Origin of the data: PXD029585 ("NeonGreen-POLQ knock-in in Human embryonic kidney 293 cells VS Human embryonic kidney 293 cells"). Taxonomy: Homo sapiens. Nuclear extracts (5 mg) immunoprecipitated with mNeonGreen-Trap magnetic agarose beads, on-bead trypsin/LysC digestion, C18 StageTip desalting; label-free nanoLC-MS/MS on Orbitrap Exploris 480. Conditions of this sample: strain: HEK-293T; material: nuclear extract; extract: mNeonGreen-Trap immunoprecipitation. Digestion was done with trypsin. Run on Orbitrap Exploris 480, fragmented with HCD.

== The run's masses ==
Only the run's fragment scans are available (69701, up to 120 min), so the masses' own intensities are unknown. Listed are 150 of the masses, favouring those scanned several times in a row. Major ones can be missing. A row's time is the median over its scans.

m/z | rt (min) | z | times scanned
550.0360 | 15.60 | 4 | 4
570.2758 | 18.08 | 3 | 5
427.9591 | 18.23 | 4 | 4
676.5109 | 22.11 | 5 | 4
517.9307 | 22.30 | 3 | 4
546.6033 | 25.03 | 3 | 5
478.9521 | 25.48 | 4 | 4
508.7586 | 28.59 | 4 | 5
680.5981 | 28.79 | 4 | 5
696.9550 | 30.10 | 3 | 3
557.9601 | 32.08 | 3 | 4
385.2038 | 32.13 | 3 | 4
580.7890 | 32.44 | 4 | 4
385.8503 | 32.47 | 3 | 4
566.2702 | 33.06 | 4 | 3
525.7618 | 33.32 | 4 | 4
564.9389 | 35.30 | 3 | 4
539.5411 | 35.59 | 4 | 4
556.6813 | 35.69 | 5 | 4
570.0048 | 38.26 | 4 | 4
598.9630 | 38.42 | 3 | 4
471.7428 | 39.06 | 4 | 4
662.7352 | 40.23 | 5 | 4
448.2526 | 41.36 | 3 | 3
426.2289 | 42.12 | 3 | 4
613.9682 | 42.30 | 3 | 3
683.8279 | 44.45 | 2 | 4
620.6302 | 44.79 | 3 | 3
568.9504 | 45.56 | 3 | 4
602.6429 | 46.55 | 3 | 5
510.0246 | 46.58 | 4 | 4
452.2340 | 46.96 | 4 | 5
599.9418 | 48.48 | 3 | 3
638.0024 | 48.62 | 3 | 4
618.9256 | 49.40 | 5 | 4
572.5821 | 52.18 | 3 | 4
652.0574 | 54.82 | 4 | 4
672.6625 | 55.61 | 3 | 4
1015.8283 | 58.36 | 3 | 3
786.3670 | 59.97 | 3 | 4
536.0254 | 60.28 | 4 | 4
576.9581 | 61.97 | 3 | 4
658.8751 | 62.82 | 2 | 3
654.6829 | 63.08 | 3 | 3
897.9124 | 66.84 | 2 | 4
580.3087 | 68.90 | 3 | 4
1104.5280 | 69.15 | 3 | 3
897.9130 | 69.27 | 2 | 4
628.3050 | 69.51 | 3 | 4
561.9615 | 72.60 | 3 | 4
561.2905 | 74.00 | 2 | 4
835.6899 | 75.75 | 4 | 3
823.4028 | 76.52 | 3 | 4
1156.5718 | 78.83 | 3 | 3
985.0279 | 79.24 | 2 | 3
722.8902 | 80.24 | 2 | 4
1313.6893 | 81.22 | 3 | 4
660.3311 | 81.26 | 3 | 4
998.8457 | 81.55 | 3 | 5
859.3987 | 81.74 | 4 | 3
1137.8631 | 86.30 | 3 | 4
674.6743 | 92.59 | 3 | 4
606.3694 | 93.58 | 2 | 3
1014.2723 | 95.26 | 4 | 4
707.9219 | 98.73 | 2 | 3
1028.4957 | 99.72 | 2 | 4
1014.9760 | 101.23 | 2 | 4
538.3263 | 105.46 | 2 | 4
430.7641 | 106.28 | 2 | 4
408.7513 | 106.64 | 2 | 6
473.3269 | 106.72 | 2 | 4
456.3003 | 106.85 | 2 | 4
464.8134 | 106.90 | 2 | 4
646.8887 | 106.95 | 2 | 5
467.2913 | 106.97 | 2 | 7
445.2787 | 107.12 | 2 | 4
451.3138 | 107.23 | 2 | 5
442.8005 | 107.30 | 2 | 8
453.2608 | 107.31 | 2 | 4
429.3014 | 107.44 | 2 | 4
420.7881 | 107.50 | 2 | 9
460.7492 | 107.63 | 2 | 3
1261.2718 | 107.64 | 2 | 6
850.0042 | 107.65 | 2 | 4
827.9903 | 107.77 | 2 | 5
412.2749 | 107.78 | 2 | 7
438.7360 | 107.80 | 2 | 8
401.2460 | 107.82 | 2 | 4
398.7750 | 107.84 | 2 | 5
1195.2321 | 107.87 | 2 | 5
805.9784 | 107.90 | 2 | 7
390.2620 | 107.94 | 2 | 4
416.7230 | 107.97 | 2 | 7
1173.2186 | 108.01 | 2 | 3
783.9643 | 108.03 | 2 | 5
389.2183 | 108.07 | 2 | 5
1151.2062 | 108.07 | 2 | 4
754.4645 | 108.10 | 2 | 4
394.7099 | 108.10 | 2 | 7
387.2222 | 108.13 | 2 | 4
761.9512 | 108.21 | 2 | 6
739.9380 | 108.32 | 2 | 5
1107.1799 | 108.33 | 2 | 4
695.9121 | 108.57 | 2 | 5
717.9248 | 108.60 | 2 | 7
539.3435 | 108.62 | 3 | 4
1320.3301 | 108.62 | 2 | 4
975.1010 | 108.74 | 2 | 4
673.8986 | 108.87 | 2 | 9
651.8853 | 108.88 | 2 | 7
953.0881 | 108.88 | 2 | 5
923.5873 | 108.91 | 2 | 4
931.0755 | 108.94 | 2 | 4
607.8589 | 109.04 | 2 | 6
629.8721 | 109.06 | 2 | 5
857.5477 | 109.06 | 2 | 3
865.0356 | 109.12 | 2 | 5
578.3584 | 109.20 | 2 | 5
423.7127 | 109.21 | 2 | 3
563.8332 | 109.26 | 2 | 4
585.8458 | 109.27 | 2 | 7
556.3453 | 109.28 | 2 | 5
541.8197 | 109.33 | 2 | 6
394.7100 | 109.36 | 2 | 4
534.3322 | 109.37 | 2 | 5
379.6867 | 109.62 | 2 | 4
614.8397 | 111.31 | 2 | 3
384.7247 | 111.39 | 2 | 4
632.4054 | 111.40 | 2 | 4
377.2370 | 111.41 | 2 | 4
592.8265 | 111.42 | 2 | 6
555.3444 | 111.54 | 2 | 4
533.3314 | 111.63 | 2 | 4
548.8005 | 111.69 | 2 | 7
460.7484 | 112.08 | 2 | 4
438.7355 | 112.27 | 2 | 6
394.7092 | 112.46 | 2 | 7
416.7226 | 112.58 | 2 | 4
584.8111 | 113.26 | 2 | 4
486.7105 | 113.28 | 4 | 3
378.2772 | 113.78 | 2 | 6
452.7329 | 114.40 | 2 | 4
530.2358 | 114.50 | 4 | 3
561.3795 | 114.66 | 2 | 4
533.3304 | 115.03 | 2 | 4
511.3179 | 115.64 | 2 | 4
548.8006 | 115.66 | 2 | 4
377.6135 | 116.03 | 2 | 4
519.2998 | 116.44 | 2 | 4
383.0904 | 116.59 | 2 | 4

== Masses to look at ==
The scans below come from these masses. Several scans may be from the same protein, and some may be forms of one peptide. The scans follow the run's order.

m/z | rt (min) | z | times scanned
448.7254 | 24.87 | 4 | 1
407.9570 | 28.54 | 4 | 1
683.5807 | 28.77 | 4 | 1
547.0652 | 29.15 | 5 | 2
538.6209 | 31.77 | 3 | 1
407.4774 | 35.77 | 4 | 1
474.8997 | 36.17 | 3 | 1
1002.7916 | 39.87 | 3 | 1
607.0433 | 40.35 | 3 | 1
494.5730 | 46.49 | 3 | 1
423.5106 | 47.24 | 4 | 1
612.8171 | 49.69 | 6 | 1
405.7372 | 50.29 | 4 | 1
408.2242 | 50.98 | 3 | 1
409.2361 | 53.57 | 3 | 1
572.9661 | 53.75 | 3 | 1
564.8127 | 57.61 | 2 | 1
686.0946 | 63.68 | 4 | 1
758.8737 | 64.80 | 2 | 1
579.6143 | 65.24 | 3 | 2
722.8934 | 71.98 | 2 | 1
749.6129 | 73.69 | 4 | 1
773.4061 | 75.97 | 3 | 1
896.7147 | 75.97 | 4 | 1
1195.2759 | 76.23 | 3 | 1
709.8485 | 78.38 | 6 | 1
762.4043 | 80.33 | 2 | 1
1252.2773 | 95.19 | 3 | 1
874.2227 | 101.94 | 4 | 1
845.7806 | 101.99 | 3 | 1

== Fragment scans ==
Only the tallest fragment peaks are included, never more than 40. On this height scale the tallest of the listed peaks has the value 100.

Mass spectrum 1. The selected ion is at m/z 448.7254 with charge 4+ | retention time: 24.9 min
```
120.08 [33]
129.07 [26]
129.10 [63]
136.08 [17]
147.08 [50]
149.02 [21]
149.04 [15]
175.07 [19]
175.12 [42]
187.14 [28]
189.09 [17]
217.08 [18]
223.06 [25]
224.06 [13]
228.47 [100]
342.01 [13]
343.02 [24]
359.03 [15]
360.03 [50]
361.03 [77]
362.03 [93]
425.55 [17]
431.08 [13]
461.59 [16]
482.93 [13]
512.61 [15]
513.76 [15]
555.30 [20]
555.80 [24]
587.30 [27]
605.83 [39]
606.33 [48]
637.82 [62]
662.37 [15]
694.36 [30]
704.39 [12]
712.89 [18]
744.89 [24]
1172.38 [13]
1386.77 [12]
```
ID: SSETLTFKRPEGM[Oxidation]HR
Probability: 99%
From: DNA methyltransferase 1-associated protein 1 (DMAP1, Q9NPF5)
Annotation: {"y1": 175.12, "y8^2": 513.76, "y9^2": 587.30, "y10^2": 637.82, "y10^3": 425.55, "y11^2": 694.36, "y12^2": 744.89, "b2": 175.07, "y9-64^2": 555.30, "y10-64^2": 605.83, "y12-64^2": 712.89, "a2": 147.08, "immonium F": 120.08, "y9-64^2 M+1": 555.80, "y10-64^2 M+1": 606.33}

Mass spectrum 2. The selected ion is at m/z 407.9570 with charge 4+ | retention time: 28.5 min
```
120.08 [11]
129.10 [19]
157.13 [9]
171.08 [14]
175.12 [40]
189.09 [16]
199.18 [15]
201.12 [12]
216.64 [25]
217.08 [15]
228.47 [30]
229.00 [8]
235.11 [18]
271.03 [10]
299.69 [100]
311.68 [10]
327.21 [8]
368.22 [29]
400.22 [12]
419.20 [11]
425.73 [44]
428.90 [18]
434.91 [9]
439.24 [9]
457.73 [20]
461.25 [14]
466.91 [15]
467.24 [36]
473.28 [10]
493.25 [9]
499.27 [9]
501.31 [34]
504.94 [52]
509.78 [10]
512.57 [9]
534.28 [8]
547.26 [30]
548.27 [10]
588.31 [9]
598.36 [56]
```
ID: DFRQPADLAM[Oxidation]HRR
Probability: 99%
From: Zinc finger protein 668 (ZNF668, Q96K58)
Annotation: {"y1": 175.12, "y6^2": 400.22, "y7^2": 457.73, "y8^2": 493.25, "b3": 419.20, "b4": 547.26, "y6-64^2": 368.22, "y7-64^2": 425.73, "y8-64^2": 461.25, "a2": 235.11, "immonium F": 120.08}

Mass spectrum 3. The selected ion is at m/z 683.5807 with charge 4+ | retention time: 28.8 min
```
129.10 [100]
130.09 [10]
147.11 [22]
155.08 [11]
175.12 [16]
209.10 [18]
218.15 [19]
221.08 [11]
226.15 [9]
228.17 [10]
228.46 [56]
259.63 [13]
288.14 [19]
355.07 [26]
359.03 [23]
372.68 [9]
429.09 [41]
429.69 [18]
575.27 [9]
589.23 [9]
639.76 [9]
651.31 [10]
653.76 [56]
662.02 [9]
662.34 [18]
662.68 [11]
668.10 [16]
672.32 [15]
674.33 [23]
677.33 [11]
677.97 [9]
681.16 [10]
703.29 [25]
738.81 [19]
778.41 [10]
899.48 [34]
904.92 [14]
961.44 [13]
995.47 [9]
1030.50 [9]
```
ID: HAATHGPADCSEEVAEVKPKPETEAK
Probability: 99%
From: Zinc finger protein 668 (ZNF668, Q96K58)
Annotation: {"y1": 147.11, "y2": 218.15, "y6": 674.33, "y8": 899.48, "y19^2": 1030.50, "b2": 209.10, "b5^2": 259.63, "b6": 575.27, "b6^2": 288.14, "b7": 672.32, "b9^2": 429.69, "b12^2": 589.23, "b13^2": 653.76, "b14^2": 703.29, "b15^2": 738.81, "y1-18": 129.10, "y1-17": 130.09, "internal-GP": 155.08, "internal-KP": 226.15, "internal-VK": 228.17}

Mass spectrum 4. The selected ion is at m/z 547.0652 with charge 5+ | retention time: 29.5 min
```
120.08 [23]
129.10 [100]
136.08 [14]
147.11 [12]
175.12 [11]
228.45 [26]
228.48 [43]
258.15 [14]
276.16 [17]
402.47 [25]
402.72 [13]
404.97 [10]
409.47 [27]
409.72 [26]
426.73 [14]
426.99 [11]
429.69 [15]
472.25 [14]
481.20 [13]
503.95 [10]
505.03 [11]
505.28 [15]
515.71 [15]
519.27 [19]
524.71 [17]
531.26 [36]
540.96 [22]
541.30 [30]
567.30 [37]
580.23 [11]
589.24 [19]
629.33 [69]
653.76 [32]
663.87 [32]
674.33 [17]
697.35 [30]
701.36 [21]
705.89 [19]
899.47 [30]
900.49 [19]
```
Same neutral mass as scan 3, in a different charge state. Shared peaks include scan 3's b9^2, b12^2, b13^2, y1 and y6.
ID: HAATHGPADCSEEVAEVKPKPETEAK
Probability: 90%
From: Zinc finger protein 668 (ZNF668, Q96K58)
Annotation: {"y1": 147.11, "y6": 674.33, "y12^2": 663.87, "b9^2": 429.69, "b10^2": 481.20, "b11^2": 524.71, "b12^2": 589.24, "b13^2": 653.76, "y1-18": 129.10, "y9-18^2": 505.28, "b11-18^2": 515.71, "b12-18^2": 580.23}

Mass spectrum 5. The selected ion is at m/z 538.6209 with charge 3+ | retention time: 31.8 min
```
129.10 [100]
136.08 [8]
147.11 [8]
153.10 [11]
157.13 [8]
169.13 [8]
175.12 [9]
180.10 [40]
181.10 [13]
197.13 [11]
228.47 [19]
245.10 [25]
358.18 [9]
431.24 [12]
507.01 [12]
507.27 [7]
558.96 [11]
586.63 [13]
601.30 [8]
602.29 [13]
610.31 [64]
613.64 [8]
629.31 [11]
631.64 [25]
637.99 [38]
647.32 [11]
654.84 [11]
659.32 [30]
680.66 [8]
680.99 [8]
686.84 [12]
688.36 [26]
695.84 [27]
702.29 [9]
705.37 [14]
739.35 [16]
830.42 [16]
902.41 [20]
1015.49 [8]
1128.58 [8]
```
ID: LKPM[Oxidation]LIYHSENPR
Probability: 90%
From: Tigger transposable element-derived protein 1 (TIGD1, Q96MW7)
Annotation: {"y1": 175.12, "y5": 602.29, "y6": 739.35, "y7": 902.41, "y8": 1015.49, "y9": 1128.58, "y11^2": 686.84, "y10-18^2": 629.31, "y11-64^2": 654.84, "immonium Y": 136.08}

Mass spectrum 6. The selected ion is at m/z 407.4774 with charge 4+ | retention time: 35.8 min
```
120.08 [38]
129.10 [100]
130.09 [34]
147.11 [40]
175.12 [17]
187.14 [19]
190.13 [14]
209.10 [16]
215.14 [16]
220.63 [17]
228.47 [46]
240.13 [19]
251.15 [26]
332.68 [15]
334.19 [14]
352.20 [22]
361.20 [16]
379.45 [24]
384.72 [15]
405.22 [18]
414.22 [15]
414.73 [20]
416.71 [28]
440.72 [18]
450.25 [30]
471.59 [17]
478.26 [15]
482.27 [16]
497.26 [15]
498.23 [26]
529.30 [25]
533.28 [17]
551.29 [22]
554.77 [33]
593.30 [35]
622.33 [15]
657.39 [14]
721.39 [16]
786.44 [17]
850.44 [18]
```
ID: TLHAQIIEKDAM[Oxidation]IK
Probability: 99%
From: Angiomotin (AMOT, Q4VCS5)
Annotation: {"y1": 147.11, "y5": 593.30, "y6": 721.39, "y6^2": 361.20, "y7": 850.44, "y8^2": 482.27, "y12^3": 471.59, "b2": 215.14, "b3": 352.20, "b5": 551.29, "y1-18": 129.10, "y1-17": 130.09, "y5-64": 529.30, "y6-64": 657.39, "y7-64": 786.44, "y7-18^2": 416.71, "b3-18": 334.19, "b4-18": 405.22, "b5-18": 533.28, "a2": 187.14, "internal-LHAQ": 450.25}

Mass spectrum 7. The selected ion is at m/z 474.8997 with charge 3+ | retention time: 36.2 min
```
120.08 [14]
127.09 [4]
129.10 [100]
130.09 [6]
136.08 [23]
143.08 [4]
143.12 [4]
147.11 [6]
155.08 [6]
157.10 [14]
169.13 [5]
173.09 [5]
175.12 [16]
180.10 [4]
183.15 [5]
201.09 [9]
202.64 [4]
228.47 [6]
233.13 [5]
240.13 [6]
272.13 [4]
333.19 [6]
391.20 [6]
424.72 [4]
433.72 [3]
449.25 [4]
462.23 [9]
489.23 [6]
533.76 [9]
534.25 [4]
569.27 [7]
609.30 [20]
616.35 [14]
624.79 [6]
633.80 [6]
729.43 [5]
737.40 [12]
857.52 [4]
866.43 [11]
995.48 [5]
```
ID: GVEAAEEKFEASR
Probability: 99%
From: Tigger transposable element-derived protein 1 (TIGD1, Q96MW7)
Annotation: {"y1": 175.12, "y3": 333.19, "y4": 462.23, "y5": 609.30, "y6": 737.40, "y7": 866.43, "y7^2": 433.72, "y8": 995.48, "y9^2": 533.76, "y10^2": 569.27, "y11^2": 633.80, "b2": 157.10, "b12^2": 624.79, "y7-18^2": 424.72, "y8-18^2": 489.23, "a2": 129.10, "internal-AA": 143.08, "internal-EA-28": 173.09, "internal-EA": 201.09, "internal-EAA": 272.13, "internal-EEKF": 534.25, "immonium F": 120.08}

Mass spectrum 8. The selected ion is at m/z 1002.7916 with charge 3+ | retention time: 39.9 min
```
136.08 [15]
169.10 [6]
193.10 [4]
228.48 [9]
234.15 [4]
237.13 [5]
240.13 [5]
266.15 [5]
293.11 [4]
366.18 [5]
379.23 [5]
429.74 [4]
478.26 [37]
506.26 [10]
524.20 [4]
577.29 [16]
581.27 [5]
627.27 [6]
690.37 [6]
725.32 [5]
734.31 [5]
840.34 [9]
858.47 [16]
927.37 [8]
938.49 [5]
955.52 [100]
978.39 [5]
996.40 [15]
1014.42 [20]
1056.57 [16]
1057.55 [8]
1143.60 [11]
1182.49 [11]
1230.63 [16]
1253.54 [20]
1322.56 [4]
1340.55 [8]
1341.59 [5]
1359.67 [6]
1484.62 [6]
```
ID: VHESQGSDSSPAASSGYESSTPPAIASANSK
Probability: 99%
From: Zinc finger protein ZIC 3 (ZIC3, O60481)
Annotation: {"y2": 234.15, "y5": 506.26, "y6": 577.29, "y7": 690.37, "y9": 858.47, "y9^2": 429.74, "y10": 955.52, "y10^2": 478.26, "y11": 1056.57, "y12": 1143.60, "y13": 1230.63, "y14": 1359.67, "b2": 237.13, "b3": 366.18, "b5": 581.27, "b7": 725.32, "b8": 840.34, "b9": 927.37, "b10": 1014.42, "b12": 1182.49, "b13": 1253.54, "b13^2": 627.27, "b16": 1484.62, "y10-17": 938.49, "b10-18": 996.40, "b14-18": 1322.56, "b16-17^2": 734.31, "internal-PA": 169.10, "internal-PAA": 240.13, "internal-PPA": 266.15, "internal-YE": 293.11, "internal-PPAI": 379.23, "immonium Y": 136.08}

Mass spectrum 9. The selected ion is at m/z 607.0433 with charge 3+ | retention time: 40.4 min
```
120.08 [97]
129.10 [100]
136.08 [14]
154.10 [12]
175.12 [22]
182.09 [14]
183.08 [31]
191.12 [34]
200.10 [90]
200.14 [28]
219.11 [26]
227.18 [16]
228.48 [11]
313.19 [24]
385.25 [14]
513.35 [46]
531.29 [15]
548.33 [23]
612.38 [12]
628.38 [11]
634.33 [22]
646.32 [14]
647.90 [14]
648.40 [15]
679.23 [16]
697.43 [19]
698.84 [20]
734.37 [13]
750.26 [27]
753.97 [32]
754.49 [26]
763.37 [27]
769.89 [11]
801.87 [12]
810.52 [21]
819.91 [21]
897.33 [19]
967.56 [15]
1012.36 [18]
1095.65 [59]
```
ID: AQILVAKPELKDPIRK
Probability: 99%
From: Chromobox protein homolog 2 (CBX2, Q14781)
Annotation: {"y4": 513.35, "y5": 628.38, "y9": 1095.65, "y9^2": 548.33, "y10^2": 612.38, "y11^2": 647.90, "y12^2": 697.43, "y13^2": 753.97, "y14^2": 810.52, "b2": 200.10, "b3": 313.19, "y1-18": 129.10, "y3-17^2": 200.14, "b2-18": 182.09, "b2-17": 183.08, "y11^2 M+1": 648.40}

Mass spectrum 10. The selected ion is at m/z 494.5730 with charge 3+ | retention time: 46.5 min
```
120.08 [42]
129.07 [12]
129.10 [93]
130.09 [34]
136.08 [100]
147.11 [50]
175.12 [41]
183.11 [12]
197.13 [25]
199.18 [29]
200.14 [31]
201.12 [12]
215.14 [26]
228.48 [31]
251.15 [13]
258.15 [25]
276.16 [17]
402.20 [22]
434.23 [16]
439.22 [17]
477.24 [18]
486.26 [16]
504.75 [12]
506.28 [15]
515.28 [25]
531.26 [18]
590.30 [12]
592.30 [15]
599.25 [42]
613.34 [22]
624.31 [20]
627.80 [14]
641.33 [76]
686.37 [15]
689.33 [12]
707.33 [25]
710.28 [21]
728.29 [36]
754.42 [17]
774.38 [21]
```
ID: NLRQELEGCYEK
Probability: 99%
From: Angiomotin (AMOT, Q4VCS5)
Annotation: {"y1": 147.11, "y2": 276.16, "y3": 439.22, "y5": 599.25, "y6": 728.29, "y10^2": 627.80, "b5": 641.33, "b6": 754.42, "y1-18": 129.10, "y1-17": 130.09, "y2-18": 258.15, "y6-18": 710.28, "b5-17": 624.31, "a2": 200.14, "a5": 613.34, "immonium Y": 136.08}

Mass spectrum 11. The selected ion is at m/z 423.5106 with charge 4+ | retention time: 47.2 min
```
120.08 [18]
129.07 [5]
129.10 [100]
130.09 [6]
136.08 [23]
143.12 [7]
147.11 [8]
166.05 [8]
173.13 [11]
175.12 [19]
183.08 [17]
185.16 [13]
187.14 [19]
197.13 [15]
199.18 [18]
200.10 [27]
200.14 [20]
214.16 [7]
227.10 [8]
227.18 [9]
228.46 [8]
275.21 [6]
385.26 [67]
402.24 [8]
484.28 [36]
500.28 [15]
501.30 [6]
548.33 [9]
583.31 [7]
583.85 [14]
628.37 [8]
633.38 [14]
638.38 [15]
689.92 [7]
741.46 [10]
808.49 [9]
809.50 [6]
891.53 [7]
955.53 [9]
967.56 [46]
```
Against scan 9, the neutral mass is about 128.09 Da lighter. Shared peaks include scan 9's b2. Shifted by that mass, divided by the ion's charge: scan 9's y4 to 385.26 (y3 here), y5 to 500.28 (y4 here), y9 to 967.56 (y8 here), y9^2 to 484.28 (y8^2 here), y10^2 to 548.33 (y9^2 here).
ID: AQILVAKPELKDPIR
Probability: 99%
From: Chromobox protein homolog 2 (CBX2, Q14781)
Annotation: {"y1": 175.12, "y3": 385.26, "y4": 500.28, "y6": 741.46, "y8": 967.56, "y8^2": 484.28, "y9^2": 548.33, "y10^2": 583.85, "y11^2": 633.38, "y12^2": 689.92, "b2": 200.10, "b2-17": 183.08, "internal-IL-28": 199.18, "internal-AK": 200.14, "internal-PE": 227.10, "internal-IL": 227.18, "internal-PELKD": 583.31}

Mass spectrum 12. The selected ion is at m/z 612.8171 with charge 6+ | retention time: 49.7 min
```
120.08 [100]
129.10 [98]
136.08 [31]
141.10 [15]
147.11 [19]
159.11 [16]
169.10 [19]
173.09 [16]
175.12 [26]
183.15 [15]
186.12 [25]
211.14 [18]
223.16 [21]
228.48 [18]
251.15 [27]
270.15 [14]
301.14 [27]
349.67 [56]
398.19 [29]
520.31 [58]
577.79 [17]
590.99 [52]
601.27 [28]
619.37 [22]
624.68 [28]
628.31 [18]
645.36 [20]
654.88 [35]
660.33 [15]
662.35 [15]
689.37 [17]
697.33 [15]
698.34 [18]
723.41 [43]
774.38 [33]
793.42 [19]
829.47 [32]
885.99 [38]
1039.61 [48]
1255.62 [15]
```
ID: MSREPPPPYVTPATFETPEVHAGTGVVGNKPRPR
Probability: 90%
From: Splicing factor ESS-2 homolog (ESS2, Q96DF8)
Annotation: {"y1": 175.12, "y13^2": 654.88, "y14^2": 723.41, "y17^2": 885.99, "y17^3": 590.99, "y18^3": 624.68, "b5": 601.27, "b5^2": 301.14, "b6^2": 349.67, "b7^2": 398.19, "b10^2": 577.79, "b11^2": 628.31, "internal-PA-28": 141.10, "internal-PA": 169.10, "internal-AT": 173.09, "internal-TPA": 270.15, "immonium F": 120.08, "immonium Y": 136.08}

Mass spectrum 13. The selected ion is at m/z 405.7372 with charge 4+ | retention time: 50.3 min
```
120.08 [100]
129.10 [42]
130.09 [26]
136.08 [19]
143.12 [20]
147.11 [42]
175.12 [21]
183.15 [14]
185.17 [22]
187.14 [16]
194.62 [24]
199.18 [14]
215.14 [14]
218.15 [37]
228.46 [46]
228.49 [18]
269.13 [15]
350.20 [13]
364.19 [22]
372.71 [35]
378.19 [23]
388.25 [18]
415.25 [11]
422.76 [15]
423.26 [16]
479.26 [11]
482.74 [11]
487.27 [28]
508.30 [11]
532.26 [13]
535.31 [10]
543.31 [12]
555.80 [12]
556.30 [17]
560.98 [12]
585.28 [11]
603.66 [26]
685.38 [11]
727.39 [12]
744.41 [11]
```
ID: KEHVIHIIDFGLAK
Probability: 90%
From: Casein kinase I isoform gamma-1 (CSNK1G1, Q9HCP0)
Annotation: {"y1": 147.11, "y2": 218.15, "y4": 388.25, "b6": 744.41, "b6^2": 372.71, "b9^2": 543.31, "y1-18": 129.10, "y1-17": 130.09, "b6-17": 727.39, "b6-17^2": 364.19, "internal-EHVI": 479.26, "internal-HVIH": 487.27, "immonium F": 120.08}

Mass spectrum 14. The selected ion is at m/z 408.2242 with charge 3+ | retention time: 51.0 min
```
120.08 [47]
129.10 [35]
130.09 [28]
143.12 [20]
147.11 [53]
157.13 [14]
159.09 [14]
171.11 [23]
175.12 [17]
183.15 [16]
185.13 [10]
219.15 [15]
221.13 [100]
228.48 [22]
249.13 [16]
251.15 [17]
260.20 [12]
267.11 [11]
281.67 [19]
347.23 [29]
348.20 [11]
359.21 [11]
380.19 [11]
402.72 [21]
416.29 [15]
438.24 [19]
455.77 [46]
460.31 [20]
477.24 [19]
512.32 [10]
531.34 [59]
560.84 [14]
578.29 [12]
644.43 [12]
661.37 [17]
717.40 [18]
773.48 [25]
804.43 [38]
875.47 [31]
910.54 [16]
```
ID: TFVASWDLKR
Probability: 99%
From: Zinc finger protein 668 (ZNF668, Q96K58)
Annotation: {"y1": 175.12, "y3": 416.29, "y5": 717.40, "y5^2": 359.21, "y6": 804.43, "y6^2": 402.72, "y7": 875.47, "y7^2": 438.24, "b2": 249.13, "a2": 221.13, "immonium F": 120.08, "immonium W": 159.09}

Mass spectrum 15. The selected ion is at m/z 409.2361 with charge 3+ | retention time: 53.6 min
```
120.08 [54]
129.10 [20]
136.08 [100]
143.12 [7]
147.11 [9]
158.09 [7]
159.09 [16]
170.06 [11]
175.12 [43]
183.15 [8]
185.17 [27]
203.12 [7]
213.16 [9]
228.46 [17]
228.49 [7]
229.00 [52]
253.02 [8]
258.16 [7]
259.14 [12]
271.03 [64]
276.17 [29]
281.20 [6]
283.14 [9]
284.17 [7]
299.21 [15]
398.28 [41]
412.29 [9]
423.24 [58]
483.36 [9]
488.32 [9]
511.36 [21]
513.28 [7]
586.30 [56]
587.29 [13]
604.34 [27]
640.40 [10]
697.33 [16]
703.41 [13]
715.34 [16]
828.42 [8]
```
ID: KAVVLEYFTR
Probability: 99%
From: Ribonuclease P protein subunit p29 (POP4, O95707)
Annotation: {"y1": 175.12, "y2": 276.17, "y3": 423.24, "y4": 586.30, "y5": 715.34, "y6": 828.42, "b3": 299.21, "b4": 398.28, "b5": 511.36, "b6": 640.40, "y1-17": 158.09, "y2-18": 258.16, "y2-17": 259.14, "y5-18": 697.33, "b3-18": 281.20, "a5": 483.36, "internal-VL-28": 185.17, "internal-VL": 213.16, "immonium F": 120.08, "immonium Y": 136.08}

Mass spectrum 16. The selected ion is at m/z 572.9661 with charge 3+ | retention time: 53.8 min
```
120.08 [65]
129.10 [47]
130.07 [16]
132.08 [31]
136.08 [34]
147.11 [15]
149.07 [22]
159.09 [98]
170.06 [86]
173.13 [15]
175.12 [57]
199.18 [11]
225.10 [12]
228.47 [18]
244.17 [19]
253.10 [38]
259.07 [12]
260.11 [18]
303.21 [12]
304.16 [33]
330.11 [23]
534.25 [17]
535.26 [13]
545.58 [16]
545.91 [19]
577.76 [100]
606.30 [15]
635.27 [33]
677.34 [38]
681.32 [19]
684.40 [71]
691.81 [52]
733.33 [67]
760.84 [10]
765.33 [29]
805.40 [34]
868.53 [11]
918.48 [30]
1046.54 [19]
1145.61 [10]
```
ID: MQQALVQLQAACEKR
Probability: 99%
From: Angiomotin (AMOT, Q4VCS5)
Annotation: {"y1": 175.12, "y2": 303.21, "y4": 535.26, "y5": 606.30, "y6": 677.34, "y7": 805.40, "y8": 918.48, "y9": 1046.54, "y10": 1145.61, "b2": 260.11}

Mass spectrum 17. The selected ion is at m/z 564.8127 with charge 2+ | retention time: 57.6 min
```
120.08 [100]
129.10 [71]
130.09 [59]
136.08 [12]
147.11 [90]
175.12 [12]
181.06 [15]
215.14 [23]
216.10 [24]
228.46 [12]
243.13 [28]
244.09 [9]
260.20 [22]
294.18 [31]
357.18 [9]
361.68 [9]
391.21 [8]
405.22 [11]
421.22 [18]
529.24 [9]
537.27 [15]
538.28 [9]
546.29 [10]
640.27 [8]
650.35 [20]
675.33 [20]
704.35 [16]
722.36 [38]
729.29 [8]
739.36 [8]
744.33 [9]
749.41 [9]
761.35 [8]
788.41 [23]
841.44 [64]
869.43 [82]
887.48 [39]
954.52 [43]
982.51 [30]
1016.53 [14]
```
ID: FSRFPSFLK
Probability: 99%
From: RNA-binding protein 42 (RBM42, Q9BTD8)
Annotation: {"y1": 147.11, "y2": 260.20, "b3": 391.21, "b4": 538.28, "b6": 722.36, "b6^2": 361.68, "b7": 869.43, "b8": 982.51, "y1-18": 129.10, "y1-17": 130.09, "b6-18": 704.35, "a7": 841.44, "a8": 954.52, "immonium F": 120.08}

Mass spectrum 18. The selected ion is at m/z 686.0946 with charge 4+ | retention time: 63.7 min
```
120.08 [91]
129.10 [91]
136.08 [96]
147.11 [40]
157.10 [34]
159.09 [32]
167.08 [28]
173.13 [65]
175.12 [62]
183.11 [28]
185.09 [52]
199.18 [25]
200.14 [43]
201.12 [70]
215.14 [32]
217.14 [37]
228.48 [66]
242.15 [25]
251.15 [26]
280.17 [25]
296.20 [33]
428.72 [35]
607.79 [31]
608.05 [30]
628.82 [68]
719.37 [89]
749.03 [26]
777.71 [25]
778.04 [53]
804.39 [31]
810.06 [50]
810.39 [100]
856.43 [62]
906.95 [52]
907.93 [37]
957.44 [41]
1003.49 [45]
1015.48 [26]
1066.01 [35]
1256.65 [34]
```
ID: LSIPSLTCNPDKTDGPVFHSNTLER
Probability: 90%
From: Angiomotin (AMOT, Q4VCS5)
Annotation: {"y1": 175.12, "y6": 719.37, "y7": 856.43, "y7^2": 428.72, "y8": 1003.49, "y11": 1256.65, "y11^2": 628.82, "y16^2": 906.95, "y18^2": 1015.48, "y19^2": 1066.01, "y21^3": 777.71, "y22^3": 810.06, "y22^4": 607.79, "b2": 201.12, "b2-18": 183.11, "b3-18": 296.20, "a2": 173.13, "internal-PS-28": 157.10, "internal-PS-18": 167.08, "internal-PS": 185.09, "internal-LT": 215.14, "immonium F": 120.08, "y22^4 M+1": 608.05, "y21^3 M+1": 778.04, "y22^3 M+1": 810.39}

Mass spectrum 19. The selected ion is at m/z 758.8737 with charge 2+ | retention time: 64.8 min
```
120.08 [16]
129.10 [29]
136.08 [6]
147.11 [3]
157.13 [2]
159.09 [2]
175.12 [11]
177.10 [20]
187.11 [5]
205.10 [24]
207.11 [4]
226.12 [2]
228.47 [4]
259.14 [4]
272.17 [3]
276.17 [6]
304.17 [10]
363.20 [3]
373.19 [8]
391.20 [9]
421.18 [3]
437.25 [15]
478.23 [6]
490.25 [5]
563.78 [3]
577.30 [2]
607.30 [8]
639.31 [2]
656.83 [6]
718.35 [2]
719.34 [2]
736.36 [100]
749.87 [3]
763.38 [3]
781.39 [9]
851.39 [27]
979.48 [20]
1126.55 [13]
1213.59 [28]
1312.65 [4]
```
ID: GFVSFKDPSDYVR
Probability: 99%
From: RNA-binding protein 42 (RBM42, Q9BTD8)
Annotation: {"y1": 175.12, "y3": 437.25, "y5": 639.31, "y6": 736.36, "y7": 851.39, "y8": 979.48, "y8^2": 490.25, "y9": 1126.55, "y9^2": 563.78, "y10": 1213.59, "y10^2": 607.30, "y11": 1312.65, "y11^2": 656.83, "b2": 205.10, "b3": 304.17, "b4": 391.20, "b7": 781.39, "y6-18": 718.35, "y6-17": 719.34, "b4-18": 373.19, "b7-18": 763.38, "a2": 177.10, "a3": 276.17, "a4": 363.20, "parent-18^2": 749.87, "internal-VS": 187.11, "internal-SFKD": 478.23, "immonium F": 120.08, "immonium Y": 136.08}

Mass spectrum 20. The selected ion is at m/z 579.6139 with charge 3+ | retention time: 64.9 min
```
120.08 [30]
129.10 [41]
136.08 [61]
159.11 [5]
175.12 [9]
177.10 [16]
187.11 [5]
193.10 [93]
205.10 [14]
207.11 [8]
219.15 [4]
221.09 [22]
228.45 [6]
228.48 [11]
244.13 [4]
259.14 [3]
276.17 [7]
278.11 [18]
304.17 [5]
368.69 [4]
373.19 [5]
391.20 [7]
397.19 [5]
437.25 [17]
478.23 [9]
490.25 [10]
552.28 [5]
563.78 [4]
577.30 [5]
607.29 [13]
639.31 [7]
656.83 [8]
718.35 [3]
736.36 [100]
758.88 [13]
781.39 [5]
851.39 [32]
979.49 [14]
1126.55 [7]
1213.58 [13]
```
Against scan 19, the neutral mass is about 220.09 Da heavier. Shared peaks include that scan's y7, y8, y8^2, y9, y9^2, y10, y10^2 and y11^2.
ID: GYGFVSFKDPSDYVR
Probability: 99%
From: RNA-binding protein 42 (RBM42, Q9BTD8)
Annotation: {"y1": 175.12, "y3": 437.25, "y4": 552.28, "y5": 639.31, "y6": 736.36, "y6^2": 368.69, "y7": 851.39, "y8": 979.49, "y8^2": 490.25, "y9": 1126.55, "y9^2": 563.78, "y10": 1213.58, "y10^2": 607.29, "y11^2": 656.83, "y13^2": 758.88, "b2": 221.09, "b3": 278.11, "y6-18": 718.35, "a2": 193.10, "internal-VS-28": 159.11, "internal-GF-28": 177.10, "internal-VS": 187.11, "internal-GF": 205.10, "internal-KD": 244.13, "internal-FK": 276.17, "internal-GFV": 304.17, "internal-FKD": 391.20, "internal-SFKD": 478.23, "immonium F": 120.08, "immonium Y": 136.08}

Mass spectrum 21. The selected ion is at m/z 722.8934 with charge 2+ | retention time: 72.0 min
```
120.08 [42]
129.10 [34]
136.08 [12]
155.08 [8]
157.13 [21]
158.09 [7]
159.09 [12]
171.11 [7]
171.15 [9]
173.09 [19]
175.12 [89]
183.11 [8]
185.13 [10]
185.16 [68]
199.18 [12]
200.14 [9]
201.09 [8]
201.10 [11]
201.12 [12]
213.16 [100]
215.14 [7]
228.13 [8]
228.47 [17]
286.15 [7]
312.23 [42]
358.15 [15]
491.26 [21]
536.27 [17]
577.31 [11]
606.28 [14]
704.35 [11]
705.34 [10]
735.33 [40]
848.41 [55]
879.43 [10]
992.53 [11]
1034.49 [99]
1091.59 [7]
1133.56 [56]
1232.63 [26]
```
ID: VLVVWIEDQTSR
Probability: 99%
From: Tigger transposable element-derived protein 1 (TIGD1, Q96MW7)
Annotation: {"y1": 175.12, "y4": 491.26, "y5": 606.28, "y6": 735.33, "y7": 848.41, "y8": 1034.49, "y9": 1133.56, "y10": 1232.63, "b2": 213.16, "b3": 312.23, "y1-17": 158.09, "a2": 185.16, "internal-VW": 286.15, "immonium W": 159.09}

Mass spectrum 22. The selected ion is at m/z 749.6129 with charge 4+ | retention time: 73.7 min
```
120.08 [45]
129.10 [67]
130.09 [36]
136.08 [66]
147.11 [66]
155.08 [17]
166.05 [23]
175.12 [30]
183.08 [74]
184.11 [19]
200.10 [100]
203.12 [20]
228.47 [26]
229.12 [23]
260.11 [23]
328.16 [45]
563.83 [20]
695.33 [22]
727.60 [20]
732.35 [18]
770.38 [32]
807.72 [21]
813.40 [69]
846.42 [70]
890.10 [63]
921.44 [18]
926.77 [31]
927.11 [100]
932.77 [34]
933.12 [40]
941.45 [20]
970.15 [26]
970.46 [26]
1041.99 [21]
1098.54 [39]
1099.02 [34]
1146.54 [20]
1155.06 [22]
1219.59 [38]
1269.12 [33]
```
ID: AQQMVEILSDENRNLRQELEGCYEK
Probability: 90%
From: Angiomotin (AMOT, Q4VCS5)
Annotation: {"y1": 147.11, "y17^2": 1041.99, "y19^2": 1155.06, "y19^3": 770.38, "y20^2": 1219.59, "y20^3": 813.40, "y21^2": 1269.12, "y21^3": 846.42, "y22^3": 890.10, "b2": 200.10, "b3": 328.16, "y1-18": 129.10, "y1-17": 130.09, "y12-18^2": 732.35, "b2-17": 183.08, "internal-VE": 229.12, "internal-QM": 260.11, "immonium Y": 136.08}

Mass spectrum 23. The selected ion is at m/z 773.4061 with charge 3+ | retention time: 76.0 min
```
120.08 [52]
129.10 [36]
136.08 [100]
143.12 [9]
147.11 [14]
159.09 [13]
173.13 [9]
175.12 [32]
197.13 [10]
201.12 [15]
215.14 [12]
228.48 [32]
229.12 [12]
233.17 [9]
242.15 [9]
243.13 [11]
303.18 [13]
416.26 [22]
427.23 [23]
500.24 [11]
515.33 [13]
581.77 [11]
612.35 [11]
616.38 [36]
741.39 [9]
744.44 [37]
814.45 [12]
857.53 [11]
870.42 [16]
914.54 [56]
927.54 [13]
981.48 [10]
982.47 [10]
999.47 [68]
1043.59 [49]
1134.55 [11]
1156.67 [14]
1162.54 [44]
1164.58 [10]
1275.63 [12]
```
ID: QRVLDEEEYIEGLQTVIQR
Probability: 99%
From: Splicing factor ESS-2 homolog (ESS2, Q96DF8)
Annotation: {"y1": 175.12, "y2": 303.18, "y3": 416.26, "y4": 515.33, "y5": 616.38, "y6": 744.44, "y8": 914.54, "y9": 1043.59, "y10": 1156.67, "b5": 612.35, "b6": 741.39, "b8": 999.47, "b8^2": 500.24, "b9": 1162.54, "b9^2": 581.77, "b10": 1275.63, "a9": 1134.55, "internal-TV-28": 173.13, "internal-TV": 201.12, "internal-IE-28": 215.14, "internal-LD": 229.12, "internal-LQ": 242.15, "internal-IE": 243.13, "immonium Y": 136.08}

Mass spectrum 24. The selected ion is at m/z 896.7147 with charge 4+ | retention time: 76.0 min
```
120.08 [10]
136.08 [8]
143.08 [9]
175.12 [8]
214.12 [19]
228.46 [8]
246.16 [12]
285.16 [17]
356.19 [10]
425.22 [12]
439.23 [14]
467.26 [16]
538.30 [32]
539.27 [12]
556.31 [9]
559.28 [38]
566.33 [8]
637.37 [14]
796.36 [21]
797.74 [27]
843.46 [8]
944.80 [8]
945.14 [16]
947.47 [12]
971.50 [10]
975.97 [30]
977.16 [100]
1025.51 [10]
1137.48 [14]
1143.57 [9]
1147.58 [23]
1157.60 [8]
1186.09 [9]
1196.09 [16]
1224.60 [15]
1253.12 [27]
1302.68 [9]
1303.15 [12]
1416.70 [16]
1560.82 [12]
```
ID: AAAAATVVPPMVGGPPFVGPVGFGPGDRSHLDSPEAR
Probability: 90%
From: RNA-binding protein 42 (RBM42, Q9BTD8)
Annotation: {"y1": 175.12, "y2": 246.16, "y5": 559.28, "y18^2": 947.47, "y19^2": 975.97, "y20^2": 1025.51, "y22^2": 1147.58, "y23^2": 1196.09, "y23^3": 797.74, "y24^2": 1224.60, "y25^2": 1253.12, "y28^2": 1416.70, "y28^3": 944.80, "y29^3": 977.16, "b2": 143.08, "b3": 214.12, "b4": 285.16, "b5": 356.19, "b7": 556.31, "b6-18": 439.23, "b7-18": 538.30, "b8-18": 637.37, "internal-VPPM": 425.22, "immonium F": 120.08, "y28^3 M+1": 945.14}

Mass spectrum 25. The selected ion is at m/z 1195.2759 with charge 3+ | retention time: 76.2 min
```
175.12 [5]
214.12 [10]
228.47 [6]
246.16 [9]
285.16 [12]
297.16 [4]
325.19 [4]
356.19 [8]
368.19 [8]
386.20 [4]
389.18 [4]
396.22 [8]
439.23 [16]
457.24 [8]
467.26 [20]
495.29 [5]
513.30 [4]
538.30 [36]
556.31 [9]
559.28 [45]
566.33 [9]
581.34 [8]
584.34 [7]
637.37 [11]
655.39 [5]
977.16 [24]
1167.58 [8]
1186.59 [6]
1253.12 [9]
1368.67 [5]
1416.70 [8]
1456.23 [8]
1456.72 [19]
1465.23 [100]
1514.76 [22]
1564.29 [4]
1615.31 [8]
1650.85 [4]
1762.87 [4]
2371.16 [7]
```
Same neutral mass as scan 24, in a different charge state and at about the same time. The peaks in common include that scan's b4, b5, b7, y1, y2, y5, y25^2 and y28^2.
ID: AAAAATVVPPMVGGPPFVGPVGFGPGDRSHLDSPEAR
Probability: 90%
From: RNA-binding protein 42 (RBM42, Q9BTD8)
Annotation: {"y1": 175.12, "y2": 246.16, "y5": 559.28, "y10": 1167.58, "y25^2": 1253.12, "y28^2": 1416.70, "y29^2": 1465.23, "y30^2": 1514.76, "y31^2": 1564.29, "b3": 214.12, "b4": 285.16, "b5": 356.19, "b6": 457.24, "b7": 556.31, "y29-18^2": 1456.23, "y29-17^2": 1456.72, "b6-18": 439.23, "b7-18": 538.30, "b8-18": 637.37}

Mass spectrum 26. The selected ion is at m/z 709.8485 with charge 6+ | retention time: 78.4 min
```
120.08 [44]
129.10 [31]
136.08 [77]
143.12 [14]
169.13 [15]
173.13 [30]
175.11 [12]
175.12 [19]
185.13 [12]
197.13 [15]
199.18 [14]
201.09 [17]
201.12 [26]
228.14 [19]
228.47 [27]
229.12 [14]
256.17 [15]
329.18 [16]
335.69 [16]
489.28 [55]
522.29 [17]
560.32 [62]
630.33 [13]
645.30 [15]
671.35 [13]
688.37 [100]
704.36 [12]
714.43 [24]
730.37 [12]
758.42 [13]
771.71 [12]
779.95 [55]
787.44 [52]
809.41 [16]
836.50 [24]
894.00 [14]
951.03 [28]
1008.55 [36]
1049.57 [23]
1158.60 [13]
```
ID: TVQVPVYSEQEYQLYLHDDAWTKAETDHLFDLSRR selected as M+1
Probability: 80%
Alternative assignments: something unlisted 20%
From: DNA methyltransferase 1-associated protein 1 (DMAP1, Q9NPF5), if the peptide is right
Annotation: {"y1": 175.12, "y8^2": 522.29, "y9": 1158.60, "y10^2": 630.33, "y12^2": 730.37, "y19^3": 771.71, "y20^3": 809.41, "b2": 201.12, "b3": 329.18, "b7": 787.44, "a2": 173.13, "immonium F": 120.08, "immonium Y": 136.08}

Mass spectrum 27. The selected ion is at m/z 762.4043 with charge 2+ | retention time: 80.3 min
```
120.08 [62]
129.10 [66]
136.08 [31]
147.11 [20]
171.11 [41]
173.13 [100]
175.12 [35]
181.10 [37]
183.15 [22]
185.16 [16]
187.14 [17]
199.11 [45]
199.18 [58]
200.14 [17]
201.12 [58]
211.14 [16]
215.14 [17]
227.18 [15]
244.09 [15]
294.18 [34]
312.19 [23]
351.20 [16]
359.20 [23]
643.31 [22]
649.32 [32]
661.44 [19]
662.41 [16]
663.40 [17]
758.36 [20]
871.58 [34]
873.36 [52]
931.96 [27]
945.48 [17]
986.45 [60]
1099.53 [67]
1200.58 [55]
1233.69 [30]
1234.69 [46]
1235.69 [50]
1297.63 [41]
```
ID: LIPTLIDDYEGFK
Probability: 99%
From: Tigger transposable element-derived protein 1 (TIGD1, Q96MW7)
Annotation: {"y1": 147.11, "y2": 294.18, "y3": 351.20, "y5": 643.31, "y7": 873.36, "y8": 986.45, "y9": 1099.53, "y10": 1200.58, "y11": 1297.63, "y11^2": 649.32, "b2": 227.18, "y1-18": 129.10, "a2": 199.18, "internal-PT-28": 171.11, "internal-PT-18": 181.10, "internal-IP-28": 183.15, "internal-TL-28": 187.14, "internal-PT": 199.11, "internal-IP": 211.14, "internal-TL": 215.14, "internal-IPT": 312.19, "immonium F": 120.08, "immonium Y": 136.08}

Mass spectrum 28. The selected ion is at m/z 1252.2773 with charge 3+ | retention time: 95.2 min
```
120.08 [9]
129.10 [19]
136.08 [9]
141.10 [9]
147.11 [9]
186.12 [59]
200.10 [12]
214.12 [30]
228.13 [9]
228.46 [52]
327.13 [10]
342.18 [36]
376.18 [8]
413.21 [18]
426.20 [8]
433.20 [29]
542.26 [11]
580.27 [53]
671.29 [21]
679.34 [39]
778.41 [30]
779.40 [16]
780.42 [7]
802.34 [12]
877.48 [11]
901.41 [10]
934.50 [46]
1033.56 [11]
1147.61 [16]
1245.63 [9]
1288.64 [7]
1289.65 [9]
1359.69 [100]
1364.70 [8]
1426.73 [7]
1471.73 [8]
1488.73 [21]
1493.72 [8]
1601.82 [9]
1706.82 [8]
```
ID: no confident match

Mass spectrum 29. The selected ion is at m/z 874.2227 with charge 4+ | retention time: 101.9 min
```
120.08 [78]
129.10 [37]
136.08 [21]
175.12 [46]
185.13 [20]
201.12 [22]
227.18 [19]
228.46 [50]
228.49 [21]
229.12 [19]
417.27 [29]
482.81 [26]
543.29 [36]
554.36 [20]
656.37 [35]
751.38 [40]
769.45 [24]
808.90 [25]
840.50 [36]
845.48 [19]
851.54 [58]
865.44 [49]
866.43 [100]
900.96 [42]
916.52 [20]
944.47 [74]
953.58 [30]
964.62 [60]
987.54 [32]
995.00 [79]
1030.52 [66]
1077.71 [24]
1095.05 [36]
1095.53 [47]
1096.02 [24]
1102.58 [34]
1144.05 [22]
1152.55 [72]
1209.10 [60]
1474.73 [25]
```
ID: ALIKQPTVLILDEATSALDAESERVVQEALDR
Probability: 90%
From: Mitochondrial potassium channel ATP-binding subunit (ABCB8, Q9NUT2)
Annotation: {"y1": 175.12, "y13^2": 751.38, "y14^2": 808.90, "y15^2": 865.44, "y16^2": 900.96, "y17^2": 944.47, "y18^2": 995.00, "y19^2": 1030.52, "y20^2": 1095.05, "y21^2": 1152.55, "y22^2": 1209.10, "b2": 185.13, "b5": 554.36, "b8": 851.54, "b9": 964.62, "b9^2": 482.81, "b10": 1077.71, "y21-17^2": 1144.05, "b8-18^2": 417.27, "internal-TV": 201.12, "internal-LI": 227.18, "internal-LD": 229.12}

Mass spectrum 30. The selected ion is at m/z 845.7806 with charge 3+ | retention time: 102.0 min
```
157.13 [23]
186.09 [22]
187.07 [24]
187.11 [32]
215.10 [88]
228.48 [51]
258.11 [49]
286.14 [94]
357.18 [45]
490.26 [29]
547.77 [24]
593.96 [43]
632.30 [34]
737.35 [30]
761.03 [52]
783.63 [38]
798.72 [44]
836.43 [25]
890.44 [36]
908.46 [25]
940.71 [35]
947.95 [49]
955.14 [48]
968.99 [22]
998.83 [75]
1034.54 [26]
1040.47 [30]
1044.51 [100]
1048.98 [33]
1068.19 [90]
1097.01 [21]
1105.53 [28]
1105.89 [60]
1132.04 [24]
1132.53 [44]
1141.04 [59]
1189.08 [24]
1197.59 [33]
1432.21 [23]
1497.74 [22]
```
ID: GQVVGFISQEPVLFGTTIMENIR
Probability: 60%
Alternative assignments: something unlisted 40%
From: Mitochondrial potassium channel ATP-binding subunit (ABCB8, Q9NUT2), if the peptide is right
Annotation: {"y9": 1034.54, "b2": 186.09}

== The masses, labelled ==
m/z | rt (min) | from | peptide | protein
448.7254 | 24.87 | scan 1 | SSETLTFKRPEGM[Oxidation]HR | DMAP1
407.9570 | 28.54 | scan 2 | DFRQPADLAM[Oxidation]HRR | ZNF668
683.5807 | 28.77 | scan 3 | HAATHGPADCSEEVAEVKPKPETEAK | ZNF668
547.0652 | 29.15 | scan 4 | HAATHGPADCSEEVAEVKPKPETEAK | ZNF668
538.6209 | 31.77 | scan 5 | LKPM[Oxidation]LIYHSENPR | TIGD1
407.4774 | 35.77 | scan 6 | TLHAQIIEKDAM[Oxidation]IK | AMOT
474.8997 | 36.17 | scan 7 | GVEAAEEKFEASR | TIGD1
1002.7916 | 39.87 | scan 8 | VHESQGSDSSPAASSGYESSTPPAIASANSK | ZIC3
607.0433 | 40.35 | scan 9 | AQILVAKPELKDPIRK | CBX2
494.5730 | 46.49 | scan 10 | NLRQELEGCYEK | AMOT
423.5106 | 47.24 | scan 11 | AQILVAKPELKDPIR | CBX2
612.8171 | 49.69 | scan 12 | MSREPPPPYVTPATFETPEVHAGTGVVGNKPRPR | ESS2
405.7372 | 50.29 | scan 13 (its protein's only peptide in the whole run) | KEHVIHIIDFGLAK | CSNK1G1 (rests on one peptide)
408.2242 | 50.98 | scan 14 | TFVASWDLKR | ZNF668
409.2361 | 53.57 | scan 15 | KAVVLEYFTR | POP4
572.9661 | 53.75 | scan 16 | MQQALVQLQAACEKR | AMOT
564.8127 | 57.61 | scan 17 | FSRFPSFLK | RBM42
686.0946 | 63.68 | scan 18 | LSIPSLTCNPDKTDGPVFHSNTLER | AMOT
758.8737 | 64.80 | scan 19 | GFVSFKDPSDYVR | RBM42
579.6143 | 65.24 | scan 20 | GYGFVSFKDPSDYVR | RBM42
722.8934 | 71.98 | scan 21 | VLVVWIEDQTSR | TIGD1
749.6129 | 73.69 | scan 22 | AQQMVEILSDENRNLRQELEGCYEK | AMOT
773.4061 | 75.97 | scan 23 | QRVLDEEEYIEGLQTVIQR | ESS2
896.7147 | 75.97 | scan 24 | AAAAATVVPPMVGGPPFVGPVGFGPGDRSHLDSPEAR | RBM42
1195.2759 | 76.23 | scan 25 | AAAAATVVPPMVGGPPFVGPVGFGPGDRSHLDSPEAR | RBM42
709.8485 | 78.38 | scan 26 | TVQVPVYSEQEYQLYLHDDAWTKAETDHLFDLSRR selected as M+1 (uncertain) | DMAP1, if the peptide is right
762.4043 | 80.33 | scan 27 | LIPTLIDDYEGFK | TIGD1
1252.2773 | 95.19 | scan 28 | not assigned | -
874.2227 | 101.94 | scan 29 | ALIKQPTVLILDEATSALDAESERVVQEALDR | ABCB8
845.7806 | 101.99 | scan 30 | GQVVGFISQEPVLFGTTIMENIR (uncertain) | ABCB8, if the peptide is right

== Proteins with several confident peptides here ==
- Scans 2, 3, 4 and 14: 3 peptides of Zinc finger protein 668 (ZNF668, Q96K58). These scans cover residues 40-65, 316-328 and 344-353 of its 619 residues.
- Scans 5, 7, 21 and 27: 4 peptides of Tigger transposable element-derived protein 1 (TIGD1, Q96MW7). These scans cover residues 85-96, 121-133, 233-245 and 406-418 of its 591 residues.
- Scans 6, 10, 16, 18 and 22: 5 peptides of Angiomotin (AMOT, Q4VCS5). These scans cover residues 434-458, 606-620, 750-763 and 1040-1064 of its 1084 residues.
- Scans 9 and 11: 2 peptides of Chromobox protein homolog 2 (CBX2, Q14781). These scans cover residues 147-162 of its 532 residues.
- Scans 12 and 23: 2 peptides of Splicing factor ESS-2 homolog (ESS2, Q96DF8). These scans cover residues 35-53 and 94-127 of its 476 residues.
- Scans 17, 19, 20, 24 and 25: 4 peptides of RNA-binding protein 42 (RBM42, Q9BTD8). These scans cover residues 103-139, 401-409 and 423-437 of its 480 residues.